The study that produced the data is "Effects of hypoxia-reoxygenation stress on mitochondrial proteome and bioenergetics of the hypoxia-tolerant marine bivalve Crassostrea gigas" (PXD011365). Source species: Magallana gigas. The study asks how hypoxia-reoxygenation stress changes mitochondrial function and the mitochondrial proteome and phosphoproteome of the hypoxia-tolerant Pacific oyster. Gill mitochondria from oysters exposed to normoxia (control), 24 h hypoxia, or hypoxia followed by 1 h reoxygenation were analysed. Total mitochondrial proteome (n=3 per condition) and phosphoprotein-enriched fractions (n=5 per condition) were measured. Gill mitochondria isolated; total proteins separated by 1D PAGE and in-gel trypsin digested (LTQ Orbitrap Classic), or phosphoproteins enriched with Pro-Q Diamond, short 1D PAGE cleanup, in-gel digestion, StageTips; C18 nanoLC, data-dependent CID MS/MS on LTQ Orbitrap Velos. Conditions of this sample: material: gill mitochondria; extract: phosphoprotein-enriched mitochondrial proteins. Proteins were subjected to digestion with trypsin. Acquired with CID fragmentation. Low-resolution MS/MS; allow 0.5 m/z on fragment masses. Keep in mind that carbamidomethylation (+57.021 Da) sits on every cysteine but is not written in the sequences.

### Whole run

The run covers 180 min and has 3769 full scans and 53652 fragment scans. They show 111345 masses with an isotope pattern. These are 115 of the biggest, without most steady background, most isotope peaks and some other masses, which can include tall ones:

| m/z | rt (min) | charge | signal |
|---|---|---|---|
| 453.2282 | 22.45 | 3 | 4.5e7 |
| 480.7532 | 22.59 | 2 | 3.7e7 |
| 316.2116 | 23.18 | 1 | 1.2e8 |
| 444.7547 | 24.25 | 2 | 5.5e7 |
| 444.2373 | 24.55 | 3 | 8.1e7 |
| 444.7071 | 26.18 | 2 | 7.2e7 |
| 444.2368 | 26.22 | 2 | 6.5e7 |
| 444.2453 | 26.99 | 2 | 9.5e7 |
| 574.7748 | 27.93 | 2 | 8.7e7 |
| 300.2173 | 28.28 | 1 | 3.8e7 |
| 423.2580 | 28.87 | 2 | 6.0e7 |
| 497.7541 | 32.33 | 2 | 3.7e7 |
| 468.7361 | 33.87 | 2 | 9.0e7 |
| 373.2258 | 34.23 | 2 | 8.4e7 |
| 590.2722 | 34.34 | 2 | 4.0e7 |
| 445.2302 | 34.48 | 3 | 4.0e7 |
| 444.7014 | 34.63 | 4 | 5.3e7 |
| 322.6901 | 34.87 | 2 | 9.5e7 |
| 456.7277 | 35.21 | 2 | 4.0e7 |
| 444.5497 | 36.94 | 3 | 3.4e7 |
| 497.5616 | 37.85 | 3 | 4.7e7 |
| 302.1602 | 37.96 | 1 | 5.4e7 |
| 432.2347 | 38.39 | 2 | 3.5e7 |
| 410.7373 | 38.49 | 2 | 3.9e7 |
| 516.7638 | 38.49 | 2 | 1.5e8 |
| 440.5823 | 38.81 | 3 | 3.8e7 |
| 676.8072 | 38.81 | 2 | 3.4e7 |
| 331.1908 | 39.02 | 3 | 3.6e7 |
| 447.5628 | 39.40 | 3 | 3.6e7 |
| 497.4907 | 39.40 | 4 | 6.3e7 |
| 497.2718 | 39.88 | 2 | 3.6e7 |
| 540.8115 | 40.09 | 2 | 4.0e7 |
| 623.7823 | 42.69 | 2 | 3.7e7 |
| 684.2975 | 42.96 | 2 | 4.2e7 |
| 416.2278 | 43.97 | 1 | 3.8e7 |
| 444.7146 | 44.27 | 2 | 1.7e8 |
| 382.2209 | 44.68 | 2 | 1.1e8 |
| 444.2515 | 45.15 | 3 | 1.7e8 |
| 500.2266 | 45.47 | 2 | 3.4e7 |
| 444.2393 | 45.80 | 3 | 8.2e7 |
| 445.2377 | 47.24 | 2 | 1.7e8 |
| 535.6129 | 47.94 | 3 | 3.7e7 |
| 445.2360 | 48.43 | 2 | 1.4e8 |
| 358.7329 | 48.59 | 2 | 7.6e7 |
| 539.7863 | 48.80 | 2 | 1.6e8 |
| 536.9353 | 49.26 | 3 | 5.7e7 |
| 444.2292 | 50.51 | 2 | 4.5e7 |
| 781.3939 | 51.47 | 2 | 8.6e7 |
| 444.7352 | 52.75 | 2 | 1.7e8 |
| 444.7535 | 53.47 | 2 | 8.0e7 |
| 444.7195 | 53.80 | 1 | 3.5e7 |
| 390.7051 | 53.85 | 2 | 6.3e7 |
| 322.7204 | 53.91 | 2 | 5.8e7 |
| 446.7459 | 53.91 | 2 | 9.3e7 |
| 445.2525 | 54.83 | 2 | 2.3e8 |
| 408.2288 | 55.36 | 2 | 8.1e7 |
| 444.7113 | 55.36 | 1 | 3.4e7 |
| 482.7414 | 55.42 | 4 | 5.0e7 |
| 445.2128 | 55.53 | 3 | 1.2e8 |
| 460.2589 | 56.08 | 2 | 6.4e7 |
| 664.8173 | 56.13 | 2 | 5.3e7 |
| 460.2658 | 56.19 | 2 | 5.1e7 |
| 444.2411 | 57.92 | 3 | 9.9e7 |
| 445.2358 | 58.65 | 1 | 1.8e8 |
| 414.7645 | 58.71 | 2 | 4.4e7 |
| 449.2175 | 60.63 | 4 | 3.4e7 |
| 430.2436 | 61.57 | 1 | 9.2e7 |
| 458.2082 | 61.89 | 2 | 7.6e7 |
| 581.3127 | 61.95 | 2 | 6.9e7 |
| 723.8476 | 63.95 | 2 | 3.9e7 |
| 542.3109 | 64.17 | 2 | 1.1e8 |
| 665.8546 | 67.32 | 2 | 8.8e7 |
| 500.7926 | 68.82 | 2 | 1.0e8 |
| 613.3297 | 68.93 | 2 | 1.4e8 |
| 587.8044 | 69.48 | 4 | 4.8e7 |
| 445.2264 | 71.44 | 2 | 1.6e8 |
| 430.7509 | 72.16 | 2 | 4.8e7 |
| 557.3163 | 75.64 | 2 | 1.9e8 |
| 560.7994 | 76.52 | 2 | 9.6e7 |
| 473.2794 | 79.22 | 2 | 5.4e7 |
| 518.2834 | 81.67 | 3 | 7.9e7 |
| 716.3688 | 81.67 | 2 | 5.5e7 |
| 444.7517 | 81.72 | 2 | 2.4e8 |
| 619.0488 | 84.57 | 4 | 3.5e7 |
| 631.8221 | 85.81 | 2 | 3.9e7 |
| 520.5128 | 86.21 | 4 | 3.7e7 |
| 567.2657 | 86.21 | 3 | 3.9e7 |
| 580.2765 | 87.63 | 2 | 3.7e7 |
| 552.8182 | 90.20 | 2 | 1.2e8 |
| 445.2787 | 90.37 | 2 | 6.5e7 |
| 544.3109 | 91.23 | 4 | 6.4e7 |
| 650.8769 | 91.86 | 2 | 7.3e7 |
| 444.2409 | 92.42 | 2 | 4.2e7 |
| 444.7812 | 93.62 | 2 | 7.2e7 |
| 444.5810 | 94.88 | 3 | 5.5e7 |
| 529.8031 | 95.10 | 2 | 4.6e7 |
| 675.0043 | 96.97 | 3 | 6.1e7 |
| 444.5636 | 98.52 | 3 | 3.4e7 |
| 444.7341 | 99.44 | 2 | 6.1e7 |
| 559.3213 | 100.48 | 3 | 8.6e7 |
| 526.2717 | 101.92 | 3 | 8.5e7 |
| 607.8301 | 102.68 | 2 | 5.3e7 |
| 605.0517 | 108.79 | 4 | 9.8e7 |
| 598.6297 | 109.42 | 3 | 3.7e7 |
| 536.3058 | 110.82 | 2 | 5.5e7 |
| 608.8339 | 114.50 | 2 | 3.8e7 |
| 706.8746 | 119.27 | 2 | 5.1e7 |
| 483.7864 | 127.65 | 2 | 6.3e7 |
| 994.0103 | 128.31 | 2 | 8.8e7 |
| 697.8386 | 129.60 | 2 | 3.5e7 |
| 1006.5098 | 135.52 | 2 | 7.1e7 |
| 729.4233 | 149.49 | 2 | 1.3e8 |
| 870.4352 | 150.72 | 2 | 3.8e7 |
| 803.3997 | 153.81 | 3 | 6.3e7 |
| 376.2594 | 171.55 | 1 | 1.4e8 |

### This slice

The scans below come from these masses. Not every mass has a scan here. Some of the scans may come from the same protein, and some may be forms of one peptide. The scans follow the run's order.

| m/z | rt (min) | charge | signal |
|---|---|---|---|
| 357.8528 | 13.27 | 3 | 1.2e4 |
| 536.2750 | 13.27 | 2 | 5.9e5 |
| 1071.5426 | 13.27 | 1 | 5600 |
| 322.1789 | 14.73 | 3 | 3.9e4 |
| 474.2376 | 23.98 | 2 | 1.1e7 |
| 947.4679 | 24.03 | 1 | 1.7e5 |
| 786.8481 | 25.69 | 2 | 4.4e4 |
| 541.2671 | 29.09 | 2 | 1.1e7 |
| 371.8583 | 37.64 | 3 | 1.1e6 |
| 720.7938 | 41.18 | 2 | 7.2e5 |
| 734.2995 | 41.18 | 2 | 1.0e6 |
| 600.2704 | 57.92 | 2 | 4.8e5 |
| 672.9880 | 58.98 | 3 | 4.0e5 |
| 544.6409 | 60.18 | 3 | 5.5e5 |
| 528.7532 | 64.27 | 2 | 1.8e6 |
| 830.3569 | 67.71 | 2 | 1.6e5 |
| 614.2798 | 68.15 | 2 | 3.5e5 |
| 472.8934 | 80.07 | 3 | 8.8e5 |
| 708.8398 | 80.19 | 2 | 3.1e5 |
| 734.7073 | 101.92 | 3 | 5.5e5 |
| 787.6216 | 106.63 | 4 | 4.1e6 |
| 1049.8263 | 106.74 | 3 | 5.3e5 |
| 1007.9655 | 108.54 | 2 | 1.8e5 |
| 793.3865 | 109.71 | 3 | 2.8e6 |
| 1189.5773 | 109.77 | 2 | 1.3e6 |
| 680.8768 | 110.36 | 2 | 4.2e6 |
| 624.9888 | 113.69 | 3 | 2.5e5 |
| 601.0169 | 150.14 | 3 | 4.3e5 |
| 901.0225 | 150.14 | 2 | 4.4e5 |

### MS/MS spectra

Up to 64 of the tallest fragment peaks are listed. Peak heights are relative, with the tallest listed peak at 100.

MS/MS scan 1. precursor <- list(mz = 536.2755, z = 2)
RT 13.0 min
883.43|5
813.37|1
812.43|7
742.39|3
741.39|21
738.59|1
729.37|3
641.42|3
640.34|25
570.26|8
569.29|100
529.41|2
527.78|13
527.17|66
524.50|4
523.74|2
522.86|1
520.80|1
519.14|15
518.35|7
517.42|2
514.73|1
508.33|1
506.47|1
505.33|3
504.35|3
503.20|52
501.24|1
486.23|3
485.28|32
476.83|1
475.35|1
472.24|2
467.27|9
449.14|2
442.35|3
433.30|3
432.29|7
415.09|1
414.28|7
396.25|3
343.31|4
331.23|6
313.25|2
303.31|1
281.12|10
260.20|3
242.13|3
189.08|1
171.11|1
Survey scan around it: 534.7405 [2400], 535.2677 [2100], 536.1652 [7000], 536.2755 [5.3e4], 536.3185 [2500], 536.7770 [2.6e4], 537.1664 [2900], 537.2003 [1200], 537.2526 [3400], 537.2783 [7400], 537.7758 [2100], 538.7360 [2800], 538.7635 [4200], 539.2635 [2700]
Call: TSAATAPEPAR - 99%
Protein: Succinate dehydrogenase [ubiquinone] iron-sulfur subunit, mitochondrial (A0A8W8KI85, Magallana gigas)
Interpreted peaks: 242.13 b(3)-H2O, 260.20 b(3), 331.23 b(4), 343.31 y(3), 414.28 b(5)-H2O, 415.09 b(5)-H2O iso1, 432.29 b(5), 442.35 y(9)^2, 472.24 y(4), 485.28 b(6)-H2O, 486.23 b(6)-H2O iso1, 503.20 b(6), 504.35 b(6) iso1, 527.17 prec-H2O^2, 569.29 y(5), 570.26 y(5) iso1, 640.34 y(6), 641.42 y(6) iso1, 729.37 b(8), 741.39 y(7), 742.39 y(7) iso1, 812.43 y(8), 813.37 y(8) iso1, 883.43 y(9)

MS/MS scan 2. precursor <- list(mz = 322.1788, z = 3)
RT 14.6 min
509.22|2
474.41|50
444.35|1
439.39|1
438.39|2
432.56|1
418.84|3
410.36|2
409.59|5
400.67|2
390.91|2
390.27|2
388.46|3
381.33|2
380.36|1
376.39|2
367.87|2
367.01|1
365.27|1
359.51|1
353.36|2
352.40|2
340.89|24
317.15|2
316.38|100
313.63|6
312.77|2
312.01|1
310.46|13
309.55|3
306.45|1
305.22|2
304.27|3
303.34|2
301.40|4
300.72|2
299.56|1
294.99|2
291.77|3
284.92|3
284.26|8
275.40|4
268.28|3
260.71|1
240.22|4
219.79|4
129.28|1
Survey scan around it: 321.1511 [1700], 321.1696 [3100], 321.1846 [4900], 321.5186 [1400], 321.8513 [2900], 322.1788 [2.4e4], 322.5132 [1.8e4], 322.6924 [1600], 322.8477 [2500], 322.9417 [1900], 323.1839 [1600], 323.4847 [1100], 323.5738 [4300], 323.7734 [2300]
Call: QGVLEHGPK - 99%
Protein: Enoyl reductase (ER) domain-containing protein (A0A8W8K453, Magallana gigas)
Interpreted peaks: 219.79 y(4)^2, 268.28 b(3)-NH3, 284.26 y(5)^2 or y(3)-NH3, 301.40 y(3), 316.38 prec-H2O^3, 340.89 y(6)^2, 418.84 y(8)^2, 438.39 y(4)

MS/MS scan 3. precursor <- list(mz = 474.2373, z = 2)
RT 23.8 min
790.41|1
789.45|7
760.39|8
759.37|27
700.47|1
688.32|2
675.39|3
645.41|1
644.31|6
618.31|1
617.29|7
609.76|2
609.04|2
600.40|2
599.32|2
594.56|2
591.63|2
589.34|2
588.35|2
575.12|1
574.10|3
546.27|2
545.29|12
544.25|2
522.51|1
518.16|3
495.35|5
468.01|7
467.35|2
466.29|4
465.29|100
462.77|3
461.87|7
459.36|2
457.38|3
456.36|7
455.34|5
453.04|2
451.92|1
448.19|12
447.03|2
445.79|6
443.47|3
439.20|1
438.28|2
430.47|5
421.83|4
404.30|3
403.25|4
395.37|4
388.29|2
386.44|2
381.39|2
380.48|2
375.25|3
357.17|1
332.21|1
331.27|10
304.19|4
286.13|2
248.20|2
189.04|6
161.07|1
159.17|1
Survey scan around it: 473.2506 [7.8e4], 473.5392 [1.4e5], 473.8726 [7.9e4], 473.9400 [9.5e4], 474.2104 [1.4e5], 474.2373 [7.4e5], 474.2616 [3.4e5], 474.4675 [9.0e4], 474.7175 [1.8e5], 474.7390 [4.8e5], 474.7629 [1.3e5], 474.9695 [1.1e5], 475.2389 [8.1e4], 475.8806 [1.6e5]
Call: STDVDVPSK - 99%
Protein: ATP synthase-coupling factor 6, mitochondrial (A0A8W8L2N3, Magallana gigas)
Interpreted peaks: 189.04 b(2), 304.19 b(3), 331.27 y(3), 403.25 b(4), 465.29 prec-H2O^2, 518.16 b(5), 545.29 y(5), 546.27 y(5) iso1, 599.32 b(6)-H2O, 617.29 b(6), 618.31 b(6) iso1, 644.31 y(6), 645.41 y(6) iso1, 759.37 y(7), 760.39 y(7) iso1

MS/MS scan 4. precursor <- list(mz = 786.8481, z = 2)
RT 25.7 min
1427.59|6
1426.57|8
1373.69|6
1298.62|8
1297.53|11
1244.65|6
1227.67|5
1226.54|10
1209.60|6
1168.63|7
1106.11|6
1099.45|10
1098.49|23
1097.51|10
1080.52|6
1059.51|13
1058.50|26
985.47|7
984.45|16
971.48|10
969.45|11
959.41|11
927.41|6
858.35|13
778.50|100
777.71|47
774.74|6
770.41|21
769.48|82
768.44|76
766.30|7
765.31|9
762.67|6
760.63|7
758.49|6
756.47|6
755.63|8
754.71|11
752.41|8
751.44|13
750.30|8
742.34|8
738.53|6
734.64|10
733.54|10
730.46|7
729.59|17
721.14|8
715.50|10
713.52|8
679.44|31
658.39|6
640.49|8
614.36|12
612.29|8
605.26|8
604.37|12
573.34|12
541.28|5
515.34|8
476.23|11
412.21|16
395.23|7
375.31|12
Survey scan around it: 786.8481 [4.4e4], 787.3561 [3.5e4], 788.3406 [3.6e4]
Call: NTMQNGHWQAEEK - 99%
Protein: Galectin (A0A8W8LBF2, Magallana gigas)
Interpreted peaks: 476.23 y(4), 604.37 y(5), 679.44 y(11)^2, 765.31 b(7)-H2O, 777.71 prec-H2O^2, 927.41 y(7), 969.45 b(8), 984.45 y(8), 985.47 y(8) iso1, 1097.51 b(9), 1098.49 y(9), 1099.45 y(9) iso1, 1168.63 b(10), 1209.60 y(10)-NH3, 1226.54 y(10), 1227.67 y(10) iso1, 1297.53 b(11), 1298.62 b(11) iso1, 1426.57 b(12), 1427.59 b(12) iso1

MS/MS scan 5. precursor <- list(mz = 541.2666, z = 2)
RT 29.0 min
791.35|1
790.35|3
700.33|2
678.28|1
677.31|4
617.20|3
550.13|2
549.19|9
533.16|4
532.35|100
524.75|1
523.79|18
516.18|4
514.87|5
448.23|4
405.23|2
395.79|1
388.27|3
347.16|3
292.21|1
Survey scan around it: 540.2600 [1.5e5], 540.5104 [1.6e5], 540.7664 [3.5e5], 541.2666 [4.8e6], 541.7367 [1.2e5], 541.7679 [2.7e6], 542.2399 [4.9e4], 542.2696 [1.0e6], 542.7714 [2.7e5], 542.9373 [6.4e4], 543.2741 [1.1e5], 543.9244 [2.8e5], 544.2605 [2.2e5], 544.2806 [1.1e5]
Call: QYLQTTGDR - 99%
Protein: Succinate dehydrogenase [ubiquinone] iron-sulfur subunit, mitochondrial (A0A8W8KI85, Magallana gigas)
Interpreted peaks: 347.16 y(3), 388.27 b(3)-NH3, 405.23 b(3), 448.23 y(4), 516.18 b(4)-NH3, 532.35 prec-H2O^2, 549.19 y(5), 550.13 y(5) iso1, 617.20 b(5)-NH3, 677.31 y(6), 678.28 y(6) iso1, 790.35 y(7), 791.35 y(7) iso1

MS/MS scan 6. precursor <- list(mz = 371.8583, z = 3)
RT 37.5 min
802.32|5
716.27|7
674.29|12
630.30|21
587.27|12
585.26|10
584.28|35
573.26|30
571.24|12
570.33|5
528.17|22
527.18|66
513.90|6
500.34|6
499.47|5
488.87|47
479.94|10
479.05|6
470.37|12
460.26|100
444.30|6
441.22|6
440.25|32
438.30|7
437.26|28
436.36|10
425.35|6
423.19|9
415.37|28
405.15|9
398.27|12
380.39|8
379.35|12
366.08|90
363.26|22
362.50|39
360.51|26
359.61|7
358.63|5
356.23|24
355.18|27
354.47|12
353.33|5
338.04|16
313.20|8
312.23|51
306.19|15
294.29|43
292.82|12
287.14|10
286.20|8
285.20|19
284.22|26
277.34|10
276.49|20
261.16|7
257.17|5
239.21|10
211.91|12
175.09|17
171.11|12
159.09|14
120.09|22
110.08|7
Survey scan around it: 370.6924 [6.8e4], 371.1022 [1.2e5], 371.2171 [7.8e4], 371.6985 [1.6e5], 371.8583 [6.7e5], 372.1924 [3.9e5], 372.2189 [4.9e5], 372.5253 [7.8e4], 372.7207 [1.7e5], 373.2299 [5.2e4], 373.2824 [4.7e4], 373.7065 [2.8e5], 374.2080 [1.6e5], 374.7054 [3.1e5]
Call: HFIEFQHR - 99%
Protein: Galectin (A0A8W8LBF2, Magallana gigas)
Interpreted peaks: 120.09 imm F, 175.09 y(1), 257.17 a(2), 294.29 y(4)^2, 312.23 y(2), 358.63 y(5)^2, 366.08 prec-H2O^3, 398.27 b(3), 415.37 y(6)^2, 423.19 y(3)-NH3, 440.25 y(3), 441.22 y(3) iso1, 470.37 b(7)^2, 479.94 y(7)-H2O^2, 488.87 y(7)^2, 527.18 b(4), 528.17 b(4) iso1, 570.33 y(4)-NH3, 587.27 y(4), 674.29 b(5), 716.27 y(5), 802.32 b(6)

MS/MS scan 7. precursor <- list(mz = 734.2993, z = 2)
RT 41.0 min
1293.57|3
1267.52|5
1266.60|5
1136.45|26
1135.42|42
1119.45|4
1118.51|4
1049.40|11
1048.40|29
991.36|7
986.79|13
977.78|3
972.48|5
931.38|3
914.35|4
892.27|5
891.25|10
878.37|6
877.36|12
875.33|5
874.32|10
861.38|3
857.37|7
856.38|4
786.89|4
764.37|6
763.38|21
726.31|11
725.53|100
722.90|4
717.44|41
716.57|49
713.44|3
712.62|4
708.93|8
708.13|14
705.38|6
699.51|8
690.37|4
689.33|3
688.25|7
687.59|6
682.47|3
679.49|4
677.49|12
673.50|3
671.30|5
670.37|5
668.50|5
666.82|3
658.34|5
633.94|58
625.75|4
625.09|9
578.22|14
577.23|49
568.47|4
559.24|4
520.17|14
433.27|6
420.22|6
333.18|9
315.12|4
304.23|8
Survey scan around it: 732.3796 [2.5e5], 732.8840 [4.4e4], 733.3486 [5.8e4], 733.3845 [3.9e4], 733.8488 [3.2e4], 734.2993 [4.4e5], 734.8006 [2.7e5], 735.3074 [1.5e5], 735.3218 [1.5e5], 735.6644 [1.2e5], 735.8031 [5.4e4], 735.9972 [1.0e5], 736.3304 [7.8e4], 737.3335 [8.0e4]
Call: NSMSGNNWGSEER - 99%
Protein: Galectin (A0A8W8LBF2, Magallana gigas)
Interpreted peaks: 304.23 y(2), 315.12 b(3)-H2O, 333.18 b(3), 420.22 b(4), 433.27 y(3), 520.17 y(4), 577.23 y(5), 578.22 y(5) iso1, 633.94 y(11)^2, 677.49 y(12)^2, 688.25 b(7)-NH3, 689.33 b(7)-NH3 iso1, 705.38 b(7), 725.53 prec-H2O^2, 763.38 y(6), 764.37 y(6) iso1, 874.32 b(8)-NH3, 875.33 b(8)-NH3 iso1, 877.36 y(7), 878.37 y(7) iso1, 891.25 b(8), 892.27 b(8) iso1, 931.38 b(9)-NH3, 991.36 y(8), 1048.40 y(9), 1049.40 y(9) iso1, 1118.51 y(10)-NH3, 1135.42 y(10), 1136.45 y(10) iso1, 1266.60 y(11), 1293.57 b(12)

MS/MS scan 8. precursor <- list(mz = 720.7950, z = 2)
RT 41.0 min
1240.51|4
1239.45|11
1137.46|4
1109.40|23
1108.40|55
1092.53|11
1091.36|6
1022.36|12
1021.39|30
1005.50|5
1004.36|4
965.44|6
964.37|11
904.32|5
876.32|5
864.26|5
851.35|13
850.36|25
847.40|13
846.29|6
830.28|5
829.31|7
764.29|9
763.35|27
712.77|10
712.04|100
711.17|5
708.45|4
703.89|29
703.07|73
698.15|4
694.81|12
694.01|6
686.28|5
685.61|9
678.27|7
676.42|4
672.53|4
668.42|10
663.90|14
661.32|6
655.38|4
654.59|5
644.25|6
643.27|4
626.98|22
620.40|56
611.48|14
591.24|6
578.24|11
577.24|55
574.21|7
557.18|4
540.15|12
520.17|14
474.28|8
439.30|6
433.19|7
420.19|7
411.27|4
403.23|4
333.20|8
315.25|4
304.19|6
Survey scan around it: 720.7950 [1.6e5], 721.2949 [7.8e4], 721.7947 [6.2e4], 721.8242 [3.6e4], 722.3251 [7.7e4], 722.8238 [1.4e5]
Call: NSMSGNSWGSEER - 99%
Protein: a variant or close relative of Galectin (A0A8W8LBF2, Magallana gigas)
Interpreted peaks: 304.19 y(2), 333.20 b(3), 403.23 b(4)-NH3, 420.19 b(4), 433.19 y(3), 520.17 y(4), 574.21 b(6)-NH3, 577.24 y(5), 578.24 y(5) iso1, 591.24 b(6), 620.40 y(11)^2, 661.32 b(7)-NH3, 663.90 y(12)^2, 678.27 b(7), 712.04 prec-H2O^2, 712.77 prec-NH3^2, 763.35 y(6), 764.29 y(6) iso1, 846.29 b(8)-H2O, 850.36 y(7), 851.35 y(7) iso1, 864.26 b(8), 904.32 b(9)-NH3, 964.37 y(8), 965.44 y(8) iso1, 1004.36 y(9)-NH3, 1021.39 y(9), 1022.36 y(9) iso1, 1091.36 y(10)-NH3, 1108.40 y(10), 1109.40 y(10) iso1, 1137.46 b(11), 1239.45 y(11), 1240.51 y(11) iso1

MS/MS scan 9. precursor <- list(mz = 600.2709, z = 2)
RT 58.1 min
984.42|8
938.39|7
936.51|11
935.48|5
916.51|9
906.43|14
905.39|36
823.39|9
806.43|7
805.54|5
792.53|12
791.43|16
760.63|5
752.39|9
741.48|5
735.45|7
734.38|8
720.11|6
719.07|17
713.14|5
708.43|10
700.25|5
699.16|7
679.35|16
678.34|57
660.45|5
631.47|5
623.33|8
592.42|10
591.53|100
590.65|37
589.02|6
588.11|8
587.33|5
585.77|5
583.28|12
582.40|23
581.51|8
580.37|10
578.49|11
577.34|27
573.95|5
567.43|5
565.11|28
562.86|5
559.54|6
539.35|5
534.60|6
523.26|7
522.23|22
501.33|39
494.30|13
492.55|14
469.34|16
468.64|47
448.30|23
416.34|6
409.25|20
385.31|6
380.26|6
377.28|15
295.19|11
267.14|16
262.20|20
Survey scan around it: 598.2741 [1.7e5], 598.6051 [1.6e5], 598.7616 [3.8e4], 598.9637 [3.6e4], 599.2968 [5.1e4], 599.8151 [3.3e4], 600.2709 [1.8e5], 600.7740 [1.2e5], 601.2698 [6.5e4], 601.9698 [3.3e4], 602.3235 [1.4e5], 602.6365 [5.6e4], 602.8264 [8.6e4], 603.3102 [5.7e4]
Call: MYNLTEAN(deam)SR - 99%
Protein: ATP synthase-coupling factor 6, mitochondrial (A0A8W8L2N3, Magallana gigas)
Interpreted peaks: 262.20 y(2), 267.14 a(2), 295.19 b(2), 377.28 y(3), 409.25 b(3), 448.30 y(4), 494.30 a(4), 522.23 b(4), 523.26 b(4) iso1, 577.34 y(5), 578.49 y(5) iso1, 591.53 prec-H2O^2, 623.33 b(5), 660.45 y(6)-H2O, 678.34 y(6), 679.35 y(6) iso1, 734.38 b(6)-H2O, 752.39 b(6), 791.43 y(7), 805.54 b(7)-H2O, 806.43 b(7)-NH3, 823.39 b(7), 905.39 y(8), 906.43 y(8) iso1, 938.39 b(8)

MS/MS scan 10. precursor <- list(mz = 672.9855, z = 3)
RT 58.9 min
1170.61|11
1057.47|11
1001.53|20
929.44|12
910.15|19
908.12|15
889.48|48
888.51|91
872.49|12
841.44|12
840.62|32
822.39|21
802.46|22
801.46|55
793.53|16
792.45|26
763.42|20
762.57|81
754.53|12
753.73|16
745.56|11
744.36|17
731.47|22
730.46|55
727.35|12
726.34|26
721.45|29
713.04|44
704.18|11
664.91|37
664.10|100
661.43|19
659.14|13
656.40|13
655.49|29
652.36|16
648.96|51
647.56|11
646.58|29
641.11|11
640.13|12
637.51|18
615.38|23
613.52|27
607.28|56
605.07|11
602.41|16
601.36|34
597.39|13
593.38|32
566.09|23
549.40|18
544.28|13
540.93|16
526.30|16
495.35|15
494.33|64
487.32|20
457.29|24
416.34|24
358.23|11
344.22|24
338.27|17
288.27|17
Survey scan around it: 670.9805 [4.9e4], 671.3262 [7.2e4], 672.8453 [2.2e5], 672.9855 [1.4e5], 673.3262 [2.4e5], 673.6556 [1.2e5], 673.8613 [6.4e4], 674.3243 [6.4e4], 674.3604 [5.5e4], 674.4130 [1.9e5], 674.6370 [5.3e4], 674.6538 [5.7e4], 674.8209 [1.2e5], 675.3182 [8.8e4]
Call: DVIHTCPNCQAQVGVYR - 99%
Protein: Lipopolysaccharide-induced tumor necrosis factor-alpha factor-like protein (CGI_10017751, K1QR53, Magallana gigas)
Interpreted peaks: 338.27 y(2), 494.33 y(4), 495.35 y(4) iso1, 549.40 b(9)^2, 593.38 y(5), 613.52 b(10)^2, 646.58 y(11)^2, 648.96 b(11)^2, 713.04 b(12)^2, 721.45 y(6), 726.34 b(6) or y(12)^2, 762.57 b(13)^2, 792.45 y(7), 793.53 y(7) iso1, 840.62 b(15)^2

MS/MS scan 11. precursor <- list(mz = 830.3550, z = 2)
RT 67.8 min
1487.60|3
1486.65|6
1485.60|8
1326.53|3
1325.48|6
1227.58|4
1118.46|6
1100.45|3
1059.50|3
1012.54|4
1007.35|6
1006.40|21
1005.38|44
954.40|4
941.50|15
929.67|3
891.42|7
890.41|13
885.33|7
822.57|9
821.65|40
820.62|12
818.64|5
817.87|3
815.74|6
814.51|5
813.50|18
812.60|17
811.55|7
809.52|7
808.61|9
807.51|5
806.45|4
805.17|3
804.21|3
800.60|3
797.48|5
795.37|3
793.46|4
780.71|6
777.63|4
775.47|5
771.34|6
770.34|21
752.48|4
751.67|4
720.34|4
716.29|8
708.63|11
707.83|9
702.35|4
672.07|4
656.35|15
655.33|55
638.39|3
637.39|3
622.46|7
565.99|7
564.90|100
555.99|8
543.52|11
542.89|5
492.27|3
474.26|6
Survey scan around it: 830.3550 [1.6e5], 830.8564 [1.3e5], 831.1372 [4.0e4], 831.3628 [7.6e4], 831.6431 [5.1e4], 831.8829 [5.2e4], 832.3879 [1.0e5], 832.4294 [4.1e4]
Call: WMVDSRDDYTSER - 99%
Protein: Succinate dehydrogenase [ubiquinone] iron-sulfur subunit, mitochondrial (A0A8W8KI85, Magallana gigas)
Interpreted peaks: 474.26 y(4)-H2O, 492.27 y(4), 564.90 y(9)^2, 622.46 y(10)^2, 637.39 y(5)-H2O, 655.33 y(5), 656.35 y(5) iso1, 770.34 y(6), 771.34 y(6) iso1, 775.47 b(6), 821.65 prec-H2O^2, 885.33 y(7), 890.41 b(7), 891.42 b(7) iso1, 1005.38 b(8), 1006.40 b(8) iso1, 1325.48 y(11)-NH3, 1326.53 y(11)-NH3 iso1, 1485.60 b(12), 1486.65 b(12) iso1

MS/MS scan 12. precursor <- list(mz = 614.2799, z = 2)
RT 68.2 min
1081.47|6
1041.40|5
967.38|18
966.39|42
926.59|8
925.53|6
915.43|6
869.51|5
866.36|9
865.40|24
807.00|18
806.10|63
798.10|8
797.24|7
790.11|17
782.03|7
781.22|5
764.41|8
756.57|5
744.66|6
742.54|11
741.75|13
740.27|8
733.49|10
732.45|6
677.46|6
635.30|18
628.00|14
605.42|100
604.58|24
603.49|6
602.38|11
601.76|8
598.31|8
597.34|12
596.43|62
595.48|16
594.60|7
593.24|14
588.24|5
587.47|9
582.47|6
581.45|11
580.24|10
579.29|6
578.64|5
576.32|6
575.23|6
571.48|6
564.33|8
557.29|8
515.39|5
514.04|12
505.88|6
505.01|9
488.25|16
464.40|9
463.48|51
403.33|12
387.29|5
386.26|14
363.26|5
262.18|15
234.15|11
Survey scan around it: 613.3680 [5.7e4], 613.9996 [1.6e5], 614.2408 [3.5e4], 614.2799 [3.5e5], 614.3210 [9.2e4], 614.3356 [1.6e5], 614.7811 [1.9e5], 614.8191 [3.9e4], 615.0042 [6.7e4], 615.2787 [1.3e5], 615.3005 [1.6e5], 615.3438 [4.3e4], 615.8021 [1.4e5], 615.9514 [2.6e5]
Call: NFTTEFPEDK - 99%
Protein: ATP synthase-coupling factor 6, mitochondrial (A0A8W8L2N3, Magallana gigas)
Interpreted peaks: 234.15 a(2), 262.18 y(2) or b(2), 363.26 b(3), 488.25 y(4), 557.29 y(9)^2, 575.23 b(5)-H2O, 593.24 b(5), 605.42 prec-H2O^2, 635.30 y(5), 740.27 b(6), 764.41 y(6), 865.40 y(7), 866.36 y(7) iso1, 966.39 y(8) or b(8), 1081.47 b(9)

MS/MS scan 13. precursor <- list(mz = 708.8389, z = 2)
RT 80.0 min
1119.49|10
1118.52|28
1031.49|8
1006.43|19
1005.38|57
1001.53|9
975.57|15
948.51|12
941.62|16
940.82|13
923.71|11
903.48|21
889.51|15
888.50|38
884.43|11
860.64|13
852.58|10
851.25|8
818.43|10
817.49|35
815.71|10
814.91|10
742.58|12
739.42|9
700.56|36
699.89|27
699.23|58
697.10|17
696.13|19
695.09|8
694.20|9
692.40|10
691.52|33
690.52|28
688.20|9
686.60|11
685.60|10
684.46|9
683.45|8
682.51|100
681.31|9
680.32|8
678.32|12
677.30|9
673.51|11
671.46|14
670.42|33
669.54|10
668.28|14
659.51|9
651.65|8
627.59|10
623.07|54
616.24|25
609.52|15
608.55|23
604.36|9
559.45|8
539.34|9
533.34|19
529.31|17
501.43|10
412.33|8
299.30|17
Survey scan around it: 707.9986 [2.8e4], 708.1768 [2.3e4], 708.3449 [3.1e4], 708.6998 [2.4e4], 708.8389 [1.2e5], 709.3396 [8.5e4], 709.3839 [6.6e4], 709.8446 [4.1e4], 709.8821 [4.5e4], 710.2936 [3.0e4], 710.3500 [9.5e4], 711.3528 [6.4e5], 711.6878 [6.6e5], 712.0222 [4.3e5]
Call: GDGADIAFHFNPR - 99%
Protein: Galectin (A0A8W8LBF2, Magallana gigas)
Interpreted peaks: 529.31 b(6), 533.34 y(4), 623.07 y(11)^2, 670.42 y(5), 671.46 y(5) iso1, 699.89 prec-H2O^2, 817.49 y(6), 818.43 y(6) iso1, 884.43 b(9), 888.50 y(7), 889.51 y(7) iso1, 1001.53 y(8), 1031.49 b(10)

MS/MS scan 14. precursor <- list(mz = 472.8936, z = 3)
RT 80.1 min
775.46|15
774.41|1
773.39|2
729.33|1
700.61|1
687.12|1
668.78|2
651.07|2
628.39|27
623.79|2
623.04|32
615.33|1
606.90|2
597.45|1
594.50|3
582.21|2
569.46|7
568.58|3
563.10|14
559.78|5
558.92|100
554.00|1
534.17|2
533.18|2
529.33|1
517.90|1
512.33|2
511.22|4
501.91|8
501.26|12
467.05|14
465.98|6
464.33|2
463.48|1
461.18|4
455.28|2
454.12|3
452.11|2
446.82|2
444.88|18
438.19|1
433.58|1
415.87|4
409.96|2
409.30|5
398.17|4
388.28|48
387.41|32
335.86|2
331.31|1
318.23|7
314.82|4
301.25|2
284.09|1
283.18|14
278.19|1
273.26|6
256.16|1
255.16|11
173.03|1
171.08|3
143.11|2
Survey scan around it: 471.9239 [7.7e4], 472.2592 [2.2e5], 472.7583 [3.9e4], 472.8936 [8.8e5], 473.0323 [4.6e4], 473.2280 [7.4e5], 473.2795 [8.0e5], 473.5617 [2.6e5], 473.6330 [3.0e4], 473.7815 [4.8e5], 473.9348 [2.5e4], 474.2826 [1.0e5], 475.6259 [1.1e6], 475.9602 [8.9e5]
Call: GDGADIAFHFNPR - 99%
Protein: Galectin (A0A8W8LBF2, Magallana gigas)
Interpreted peaks: 255.16 y(2)-NH3, 283.18 b(4)-H2O, 335.86 y(5)^2, 398.17 b(5)-H2O, 409.30 y(6)^2, 444.88 y(7)^2, 467.05 prec-H2O^3, 501.26 y(8)^2, 511.22 b(6)-H2O, 512.33 b(6)-H2O iso1, 558.92 y(9)^2, 582.21 b(7)-H2O, 594.50 y(10)^2, 623.04 y(11)^2

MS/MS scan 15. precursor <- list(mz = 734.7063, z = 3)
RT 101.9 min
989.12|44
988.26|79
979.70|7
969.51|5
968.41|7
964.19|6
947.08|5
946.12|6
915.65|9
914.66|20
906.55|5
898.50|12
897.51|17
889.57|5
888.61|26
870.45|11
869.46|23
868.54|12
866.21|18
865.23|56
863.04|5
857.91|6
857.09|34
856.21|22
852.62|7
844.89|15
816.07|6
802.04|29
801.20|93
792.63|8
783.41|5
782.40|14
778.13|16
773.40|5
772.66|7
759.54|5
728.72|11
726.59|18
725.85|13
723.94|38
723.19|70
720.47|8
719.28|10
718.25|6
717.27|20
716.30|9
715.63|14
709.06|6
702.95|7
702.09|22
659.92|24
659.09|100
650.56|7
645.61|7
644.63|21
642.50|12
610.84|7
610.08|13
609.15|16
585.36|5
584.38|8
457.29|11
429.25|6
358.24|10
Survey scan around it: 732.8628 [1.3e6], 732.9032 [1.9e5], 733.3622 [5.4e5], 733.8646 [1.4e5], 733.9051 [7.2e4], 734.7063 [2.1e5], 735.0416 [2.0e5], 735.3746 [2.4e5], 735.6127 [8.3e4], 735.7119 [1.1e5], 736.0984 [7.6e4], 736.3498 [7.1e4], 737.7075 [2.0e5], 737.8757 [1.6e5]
Call: QVFVQGNIPNHAN(deam)GFGINFK - 80% or QVFVQGNIPNHANGFGIN(deam)FK - 10%
Localization is not certain.
Protein: Galectin (A0A8W8LBF2, Magallana gigas)
Interpreted peaks (top candidate): 358.24 b(3)-NH3, 457.29 b(4)-NH3, 584.38 b(5)-H2O, 659.09 y(12)^2 or y(18)^3, 715.63 y(13)^2, 728.72 prec-H2O^3, 772.66 y(14)^2, 773.40 b(7), 782.40 y(7), 783.41 y(7) iso1, 801.20 y(15)^2, 865.23 y(16)^2, 868.54 b(8)-H2O, 869.46 b(8)-NH3, 870.45 b(8)-NH3 iso1, 897.51 y(8), 898.50 y(8) iso1, 914.66 y(17)^2, 968.41 y(9), 969.51 y(9) iso1, 988.26 y(18)^2

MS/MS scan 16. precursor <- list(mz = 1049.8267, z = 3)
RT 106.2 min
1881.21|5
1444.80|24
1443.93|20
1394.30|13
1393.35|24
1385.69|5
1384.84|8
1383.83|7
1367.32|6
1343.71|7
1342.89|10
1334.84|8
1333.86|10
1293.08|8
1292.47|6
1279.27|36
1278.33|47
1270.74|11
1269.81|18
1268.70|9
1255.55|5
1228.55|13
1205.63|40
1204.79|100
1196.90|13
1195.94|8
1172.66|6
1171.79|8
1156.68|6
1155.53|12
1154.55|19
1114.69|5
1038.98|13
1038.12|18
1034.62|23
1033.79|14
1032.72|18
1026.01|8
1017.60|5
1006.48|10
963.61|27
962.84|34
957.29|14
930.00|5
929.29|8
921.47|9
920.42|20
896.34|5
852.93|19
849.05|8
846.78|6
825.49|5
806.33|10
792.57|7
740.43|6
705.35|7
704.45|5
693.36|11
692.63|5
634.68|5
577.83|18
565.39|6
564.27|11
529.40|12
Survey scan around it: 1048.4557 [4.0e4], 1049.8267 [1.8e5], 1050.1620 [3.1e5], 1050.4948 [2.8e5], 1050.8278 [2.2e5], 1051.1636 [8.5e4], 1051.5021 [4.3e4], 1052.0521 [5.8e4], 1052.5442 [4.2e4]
Call: NFTTEFPEDKIELAEDNPHNLEFNQR - 99%
Protein: ATP synthase-coupling factor 6, mitochondrial (A0A8W8L2N3, Magallana gigas)
Interpreted peaks: 529.40 y(8)^2, 564.27 y(4), 577.83 y(9)^2, 692.63 y(11)^2, 693.36 y(5), 740.43 b(6), 792.57 y(13)^2, 806.33 y(6), 849.05 y(14)^2, 920.42 y(7), 921.47 y(7) iso1, 929.29 y(23)^3, 962.84 y(24)^3, 1114.69 b(19)^2, 1154.55 y(9), 1155.53 y(9) iso1, 1171.79 b(20)^2, 1204.79 y(20)^2, 1228.55 b(21)^2, 1268.70 y(10), 1278.33 y(21)^2, 1293.08 b(22)^2, 1333.86 y(22)-H2O^2, 1342.89 y(22)^2, 1383.83 y(11), 1393.35 y(23)^2, 1443.93 y(24)^2

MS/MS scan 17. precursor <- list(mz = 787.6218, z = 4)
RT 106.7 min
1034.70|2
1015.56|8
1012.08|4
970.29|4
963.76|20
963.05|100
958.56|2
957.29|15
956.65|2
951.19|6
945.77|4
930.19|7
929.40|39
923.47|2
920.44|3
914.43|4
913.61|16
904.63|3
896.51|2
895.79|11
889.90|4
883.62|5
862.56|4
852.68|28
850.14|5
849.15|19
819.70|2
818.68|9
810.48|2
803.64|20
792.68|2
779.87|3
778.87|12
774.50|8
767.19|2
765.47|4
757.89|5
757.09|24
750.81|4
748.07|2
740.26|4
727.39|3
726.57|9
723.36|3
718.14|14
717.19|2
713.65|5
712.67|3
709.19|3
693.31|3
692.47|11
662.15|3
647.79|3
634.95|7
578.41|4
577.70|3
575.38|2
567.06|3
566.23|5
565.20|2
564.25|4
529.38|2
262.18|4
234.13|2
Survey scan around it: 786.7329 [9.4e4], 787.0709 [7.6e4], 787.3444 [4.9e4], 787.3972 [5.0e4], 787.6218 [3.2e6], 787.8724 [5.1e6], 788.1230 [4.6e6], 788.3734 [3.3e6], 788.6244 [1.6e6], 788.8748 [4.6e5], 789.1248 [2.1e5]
The same neutral mass as scan 16, in a different charge state and at about the same time. Recurring here: that scan's b(6), y(4), y(7), y(11)^2, y(14)^2, y(23)^3 and y(24)^3.
Call: NFTTEFPEDKIELAEDNPHNLEFNQR - 99%
Protein: ATP synthase-coupling factor 6, mitochondrial (A0A8W8L2N3, Magallana gigas)
Interpreted peaks: 234.13 a(2), 262.18 b(2), 564.25 y(4), 692.47 y(11)^2, 726.57 b(12)^2, 740.26 b(6), 757.09 y(12)^2, 803.64 y(20)^3, 818.68 b(14)^2, 849.15 y(14)^2, 852.68 y(21)^3, 895.79 y(22)^3, 913.61 y(15)^2, 920.44 y(7), 929.40 y(23)^3, 963.05 y(24)^3

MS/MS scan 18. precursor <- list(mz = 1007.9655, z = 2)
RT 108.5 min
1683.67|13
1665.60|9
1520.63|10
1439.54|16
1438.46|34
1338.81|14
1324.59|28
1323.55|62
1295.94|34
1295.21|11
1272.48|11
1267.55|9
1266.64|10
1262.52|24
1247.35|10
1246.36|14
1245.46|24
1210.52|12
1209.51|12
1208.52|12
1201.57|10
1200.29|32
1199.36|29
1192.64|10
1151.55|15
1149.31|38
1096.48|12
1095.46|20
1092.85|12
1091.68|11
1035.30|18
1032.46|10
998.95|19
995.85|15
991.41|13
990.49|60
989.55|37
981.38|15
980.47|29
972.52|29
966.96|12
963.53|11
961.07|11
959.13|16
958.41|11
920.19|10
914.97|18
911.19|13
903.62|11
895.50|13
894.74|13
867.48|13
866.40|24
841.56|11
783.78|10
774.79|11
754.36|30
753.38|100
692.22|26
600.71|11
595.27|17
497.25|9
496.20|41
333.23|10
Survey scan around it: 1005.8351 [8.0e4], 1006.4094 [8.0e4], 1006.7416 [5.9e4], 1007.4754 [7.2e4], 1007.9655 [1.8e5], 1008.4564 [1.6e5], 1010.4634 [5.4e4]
Call: WFDQDGGNDNIGTVYSVK - 90%
Protein: Uncharacterized protein (A0A8W8I5J6, Magallana gigas)
Interpreted peaks: 333.23 y(3), 496.20 y(4), 497.25 y(4) iso1, 595.27 y(5), 692.22 b(5), 753.38 y(7), 754.36 y(7) iso1, 783.78 y(15)^2, 841.56 y(16)^2, 866.40 y(8), 867.48 y(8) iso1, 914.97 y(17)^2, 920.19 b(8), 980.47 y(9), 981.38 y(9) iso1, 998.95 prec-H2O^2, 1035.30 b(9), 1095.46 y(10), 1096.48 y(10) iso1, 1149.31 b(10), 1209.51 y(11), 1210.52 y(11) iso1, 1245.46 b(11)-NH3, 1246.36 b(11)-NH3 iso1, 1262.52 b(11), 1266.64 y(12), 1267.55 y(12) iso1, 1323.55 y(13), 1324.59 y(13) iso1, 1438.46 y(14), 1439.54 y(14) iso1, 1665.60 b(15)-NH3

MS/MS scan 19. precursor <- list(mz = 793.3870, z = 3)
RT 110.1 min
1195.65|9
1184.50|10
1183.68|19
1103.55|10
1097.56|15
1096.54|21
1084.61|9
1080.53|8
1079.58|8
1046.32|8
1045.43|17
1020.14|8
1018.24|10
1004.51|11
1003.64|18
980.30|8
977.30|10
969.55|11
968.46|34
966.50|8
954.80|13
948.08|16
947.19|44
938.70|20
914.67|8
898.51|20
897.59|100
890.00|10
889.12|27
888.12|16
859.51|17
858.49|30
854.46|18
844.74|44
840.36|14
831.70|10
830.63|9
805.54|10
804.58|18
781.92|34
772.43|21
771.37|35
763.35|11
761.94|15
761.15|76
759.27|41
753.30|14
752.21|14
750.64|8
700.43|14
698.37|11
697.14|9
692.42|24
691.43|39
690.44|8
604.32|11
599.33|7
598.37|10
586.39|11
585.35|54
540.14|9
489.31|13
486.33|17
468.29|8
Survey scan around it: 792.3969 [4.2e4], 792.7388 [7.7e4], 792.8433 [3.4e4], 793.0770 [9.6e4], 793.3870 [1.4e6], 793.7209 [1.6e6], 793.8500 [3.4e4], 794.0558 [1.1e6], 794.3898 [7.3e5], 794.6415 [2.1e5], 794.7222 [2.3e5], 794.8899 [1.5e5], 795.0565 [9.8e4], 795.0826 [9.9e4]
Call: SGEVLVDASPEVVQNYSDSLNR - 99%
Protein: ATP synthase-coupling factor 6, mitochondrial (A0A8W8L2N3, Magallana gigas)
Interpreted peaks: 468.29 b(5)-H2O, 486.33 b(5), 489.31 y(4), 585.35 b(6), 598.37 y(10)^2, 604.32 y(5), 691.43 y(6), 700.43 b(7), 761.15 y(13)^2, 771.37 b(8), 772.43 b(8) iso1, 804.58 y(14)^2, 844.74 b(16)^2, 854.46 y(7), 858.49 b(9), 859.51 b(9) iso1, 888.12 b(17)^2, 897.59 y(16)^2, 947.19 y(17)^2, 968.46 y(8), 969.55 y(8) iso1, 1003.64 y(18)^2, 1079.58 y(9)-NH3, 1084.61 b(11), 1096.54 y(9), 1097.56 y(9) iso1, 1183.68 b(12), 1184.50 b(12) iso1, 1195.65 y(10)

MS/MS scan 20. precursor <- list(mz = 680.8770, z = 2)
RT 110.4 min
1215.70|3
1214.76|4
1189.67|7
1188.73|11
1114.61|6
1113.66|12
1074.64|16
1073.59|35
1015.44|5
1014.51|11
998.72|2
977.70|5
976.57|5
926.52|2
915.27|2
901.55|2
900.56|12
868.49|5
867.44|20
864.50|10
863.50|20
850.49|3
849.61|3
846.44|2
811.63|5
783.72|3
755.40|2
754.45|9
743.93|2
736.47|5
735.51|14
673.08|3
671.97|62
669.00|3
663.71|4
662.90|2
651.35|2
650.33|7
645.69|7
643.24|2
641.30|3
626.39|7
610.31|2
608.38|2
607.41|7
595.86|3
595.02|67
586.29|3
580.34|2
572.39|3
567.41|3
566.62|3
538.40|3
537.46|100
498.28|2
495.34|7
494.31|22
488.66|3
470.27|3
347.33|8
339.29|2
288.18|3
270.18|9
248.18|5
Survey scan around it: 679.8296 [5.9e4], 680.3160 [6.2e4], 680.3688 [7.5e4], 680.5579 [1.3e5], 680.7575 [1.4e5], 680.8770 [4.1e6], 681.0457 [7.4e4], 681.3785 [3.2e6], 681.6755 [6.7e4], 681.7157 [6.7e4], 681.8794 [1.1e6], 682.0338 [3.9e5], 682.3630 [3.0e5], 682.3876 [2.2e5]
Call: ATDPIQQLFVTK - 99%
Protein: ATP synthase-coupling factor 6, mitochondrial (A0A8W8L2N3, Magallana gigas)
Interpreted peaks: 248.18 y(2), 270.18 b(3)-H2O, 288.18 b(3), 347.33 y(3), 470.27 a(5), 494.31 y(4), 495.34 y(4) iso1, 498.28 b(5), 537.46 y(9)^2, 595.02 y(10)^2, 607.41 y(5), 626.39 b(6), 671.97 prec-H2O^2, 735.51 y(6), 754.45 b(7), 755.40 b(7) iso1, 846.44 y(7)-NH3, 850.49 b(8)-NH3, 863.50 y(7), 864.50 y(7) iso1, 867.44 b(8), 868.49 b(8) iso1, 976.57 y(8), 1014.51 b(9), 1015.44 b(9) iso1, 1073.59 y(9), 1074.64 y(9) iso1, 1113.66 b(10), 1114.61 b(10) iso1, 1188.73 y(10), 1189.67 y(10) iso1, 1214.76 b(11), 1215.70 b(11) iso1

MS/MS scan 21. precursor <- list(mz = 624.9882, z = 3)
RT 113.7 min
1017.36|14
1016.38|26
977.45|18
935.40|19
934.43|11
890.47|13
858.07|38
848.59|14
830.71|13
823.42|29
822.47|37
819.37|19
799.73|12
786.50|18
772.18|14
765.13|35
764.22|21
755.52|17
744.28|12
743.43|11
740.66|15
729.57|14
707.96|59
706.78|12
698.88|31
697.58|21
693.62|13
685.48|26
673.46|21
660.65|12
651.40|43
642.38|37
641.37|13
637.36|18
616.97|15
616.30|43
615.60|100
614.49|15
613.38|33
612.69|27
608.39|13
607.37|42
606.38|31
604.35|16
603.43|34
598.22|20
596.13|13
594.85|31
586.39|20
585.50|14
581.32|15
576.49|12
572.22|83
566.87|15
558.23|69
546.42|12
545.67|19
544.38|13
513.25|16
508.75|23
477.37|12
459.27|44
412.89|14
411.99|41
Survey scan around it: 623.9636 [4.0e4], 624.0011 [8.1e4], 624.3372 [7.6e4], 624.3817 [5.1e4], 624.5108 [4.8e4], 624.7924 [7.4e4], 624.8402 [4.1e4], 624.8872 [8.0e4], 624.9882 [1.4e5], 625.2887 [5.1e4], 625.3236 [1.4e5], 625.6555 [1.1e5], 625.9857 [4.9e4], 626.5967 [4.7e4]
Call: GTWGEHEIDYILIAQK - 99%
Protein: isopentenyl-diphosphate Delta-isomerase (CGI_10025633, K1QWQ2, Magallana gigas)
Interpreted peaks: 459.27 y(4), 513.25 b(9)^2 or b(5)-H2O, 572.22 y(5), 594.85 b(10)^2, 603.43 y(10)^2, 651.40 b(11)^2, 685.48 y(6), 707.96 b(12)^2, 765.13 y(13)^2, 848.59 y(7), 858.07 y(14)^2

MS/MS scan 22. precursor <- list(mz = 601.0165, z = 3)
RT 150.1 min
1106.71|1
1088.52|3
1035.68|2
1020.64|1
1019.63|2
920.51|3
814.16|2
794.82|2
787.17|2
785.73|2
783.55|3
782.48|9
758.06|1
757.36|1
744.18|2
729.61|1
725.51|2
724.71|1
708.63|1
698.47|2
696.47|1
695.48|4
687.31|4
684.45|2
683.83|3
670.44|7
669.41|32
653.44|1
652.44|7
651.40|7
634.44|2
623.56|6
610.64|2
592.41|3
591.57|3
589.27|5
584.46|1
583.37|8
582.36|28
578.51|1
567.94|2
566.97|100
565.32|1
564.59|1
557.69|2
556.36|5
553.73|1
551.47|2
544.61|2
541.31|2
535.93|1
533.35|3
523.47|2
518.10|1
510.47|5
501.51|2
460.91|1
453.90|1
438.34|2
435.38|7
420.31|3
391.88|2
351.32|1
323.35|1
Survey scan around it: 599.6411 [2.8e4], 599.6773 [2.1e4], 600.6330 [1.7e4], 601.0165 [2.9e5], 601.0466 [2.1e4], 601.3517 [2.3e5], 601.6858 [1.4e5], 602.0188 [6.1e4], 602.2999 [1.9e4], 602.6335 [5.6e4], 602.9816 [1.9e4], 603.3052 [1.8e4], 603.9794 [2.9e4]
Call: VNTLQIPPGVSIFFIR - 99%
Protein: Galectin (A0A8W8LBF2, Magallana gigas)
Interpreted peaks: 435.38 y(3), 510.47 b(10)^2, 556.36 b(5), 566.97 y(10)^2, 582.36 y(4), 583.37 y(4) iso1, 623.56 y(11)^2, 651.40 b(6)-H2O, 669.41 b(6), 670.44 b(6) iso1, 683.83 b(13)^2, 687.31 y(12)^2, 695.48 y(5), 696.47 y(5) iso1, 782.48 y(6), 783.55 y(6) iso1, 920.51 b(9), 1019.63 b(10), 1020.64 b(10) iso1

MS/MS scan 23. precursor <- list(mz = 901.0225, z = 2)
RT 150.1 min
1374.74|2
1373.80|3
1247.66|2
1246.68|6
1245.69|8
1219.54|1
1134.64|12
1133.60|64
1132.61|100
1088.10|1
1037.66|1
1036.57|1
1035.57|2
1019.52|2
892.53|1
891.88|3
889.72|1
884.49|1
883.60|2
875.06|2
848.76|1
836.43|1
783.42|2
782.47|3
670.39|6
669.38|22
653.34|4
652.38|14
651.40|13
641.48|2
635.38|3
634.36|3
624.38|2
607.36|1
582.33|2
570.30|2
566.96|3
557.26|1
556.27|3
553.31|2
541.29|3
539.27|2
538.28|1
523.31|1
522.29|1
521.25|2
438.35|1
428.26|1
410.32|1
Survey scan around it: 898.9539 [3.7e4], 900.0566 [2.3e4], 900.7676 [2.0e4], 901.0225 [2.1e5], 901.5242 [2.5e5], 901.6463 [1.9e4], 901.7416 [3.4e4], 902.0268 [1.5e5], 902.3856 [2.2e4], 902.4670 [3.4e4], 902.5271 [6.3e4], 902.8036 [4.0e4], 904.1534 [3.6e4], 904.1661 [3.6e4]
Same neutral mass as scan 22, in a different charge state and at about the same time. The peaks in common include scan 22's b(5), b(6), b(10), y(4), y(6) and y(10)^2.
Call: VNTLQIPPGVSIFFIR - 90%
Protein: Galectin (A0A8W8LBF2, Magallana gigas)
Interpreted peaks: 539.27 b(5)-NH3, 556.27 b(5), 557.26 b(5) iso1, 566.96 y(10)^2, 582.33 y(4), 651.40 b(6)-H2O, 652.38 b(6)-NH3, 653.34 b(6)-NH3 iso1, 669.38 b(6), 670.39 b(6) iso1, 782.47 y(6), 783.42 y(6) iso1, 1019.52 b(10), 1132.61 y(10), 1133.60 y(10) iso1, 1245.69 y(11), 1246.68 y(11) iso1, 1373.80 y(12), 1374.74 y(12) iso1

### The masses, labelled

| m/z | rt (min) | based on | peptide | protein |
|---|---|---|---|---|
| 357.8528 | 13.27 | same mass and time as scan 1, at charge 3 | TSAATAPEPAR | Succinate dehydrogenase [ubiquinone] iron-sulfur subunit, mitochondrial (A0A8W8KI85) |
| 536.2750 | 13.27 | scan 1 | TSAATAPEPAR | Succinate dehydrogenase [ubiquinone] iron-sulfur subunit, mitochondrial (A0A8W8KI85) |
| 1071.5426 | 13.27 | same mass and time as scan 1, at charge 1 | TSAATAPEPAR | Succinate dehydrogenase [ubiquinone] iron-sulfur subunit, mitochondrial (A0A8W8KI85) |
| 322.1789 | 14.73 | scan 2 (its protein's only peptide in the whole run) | QGVLEHGPK | Enoyl reductase (ER) domain-containing protein (A0A8W8K453) (rests on one peptide) |
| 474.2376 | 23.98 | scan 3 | STDVDVPSK | ATP synthase-coupling factor 6, mitochondrial (A0A8W8L2N3) |
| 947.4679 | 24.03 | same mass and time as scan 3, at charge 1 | STDVDVPSK | ATP synthase-coupling factor 6, mitochondrial (A0A8W8L2N3) |
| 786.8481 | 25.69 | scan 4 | NTMQNGHWQAEEK | Galectin (A0A8W8LBF2) |
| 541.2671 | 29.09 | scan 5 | QYLQTTGDR | Succinate dehydrogenase [ubiquinone] iron-sulfur subunit, mitochondrial (A0A8W8KI85) |
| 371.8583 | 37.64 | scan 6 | HFIEFQHR | Galectin (A0A8W8LBF2) |
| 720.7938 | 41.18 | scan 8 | NSMSGNSWGSEER | a variant or close relative of Galectin (A0A8W8LBF2) |
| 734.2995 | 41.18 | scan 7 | NSMSGNNWGSEER | Galectin (A0A8W8LBF2) |
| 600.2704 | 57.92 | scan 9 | MYNLTEAN(deam)SR | ATP synthase-coupling factor 6, mitochondrial (A0A8W8L2N3) |
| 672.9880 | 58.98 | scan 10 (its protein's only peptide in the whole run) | DVIHTCPNCQAQVGVYR | Lipopolysaccharide-induced tumor necrosis factor-alpha factor-like protein (K1QR53) (rests on one peptide) |
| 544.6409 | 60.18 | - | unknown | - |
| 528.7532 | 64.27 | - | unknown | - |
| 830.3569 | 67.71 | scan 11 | WMVDSRDDYTSER | Succinate dehydrogenase [ubiquinone] iron-sulfur subunit, mitochondrial (A0A8W8KI85) |
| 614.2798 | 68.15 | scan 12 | NFTTEFPEDK | ATP synthase-coupling factor 6, mitochondrial (A0A8W8L2N3) |
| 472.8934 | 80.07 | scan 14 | GDGADIAFHFNPR | Galectin (A0A8W8LBF2) |
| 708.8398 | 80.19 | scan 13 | GDGADIAFHFNPR | Galectin (A0A8W8LBF2) |
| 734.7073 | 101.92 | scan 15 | QVFVQGNIPNHAN(deam)GFGINFK (site uncertain) | Galectin (A0A8W8LBF2) |
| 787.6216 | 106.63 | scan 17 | NFTTEFPEDKIELAEDNPHNLEFNQR | ATP synthase-coupling factor 6, mitochondrial (A0A8W8L2N3) |
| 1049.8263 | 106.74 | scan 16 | NFTTEFPEDKIELAEDNPHNLEFNQR | ATP synthase-coupling factor 6, mitochondrial (A0A8W8L2N3) |
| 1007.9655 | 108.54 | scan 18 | WFDQDGGNDNIGTVYSVK | Uncharacterized protein (A0A8W8I5J6) |
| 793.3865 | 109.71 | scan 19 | SGEVLVDASPEVVQNYSDSLNR | ATP synthase-coupling factor 6, mitochondrial (A0A8W8L2N3) |
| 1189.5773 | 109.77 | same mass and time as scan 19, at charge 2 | SGEVLVDASPEVVQNYSDSLNR | ATP synthase-coupling factor 6, mitochondrial (A0A8W8L2N3) |
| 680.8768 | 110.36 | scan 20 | ATDPIQQLFVTK | ATP synthase-coupling factor 6, mitochondrial (A0A8W8L2N3) |
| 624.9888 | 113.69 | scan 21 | GTWGEHEIDYILIAQK | isopentenyl-diphosphate Delta-isomerase (K1QWQ2) |
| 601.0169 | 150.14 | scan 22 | VNTLQIPPGVSIFFIR | Galectin (A0A8W8LBF2) |
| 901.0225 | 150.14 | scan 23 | VNTLQIPPGVSIFFIR | Galectin (A0A8W8LBF2) |

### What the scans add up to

- Scans 1, 5 and 11: 3 peptides of Succinate dehydrogenase [ubiquinone] iron-sulfur subunit, mitochondrial (A0A8W8KI85, Magallana gigas). These scans cover residues 27-37, 170-178 and 219-231 of its 285 residues.
- Scans 3, 9, 12, 16, 17, 19 and 20: 6 peptides of ATP synthase-coupling factor 6, mitochondrial (A0A8W8L2N3, Magallana gigas). These scans cover residues 46-57, 70-91, 95-104, 128-153 and 162-170 of its 173 residues.
- Scans 4, 6, 7, 8, 13, 14, 15, 22 and 23: 7 peptides of Galectin (A0A8W8LBF2, Magallana gigas) or of its close relatives.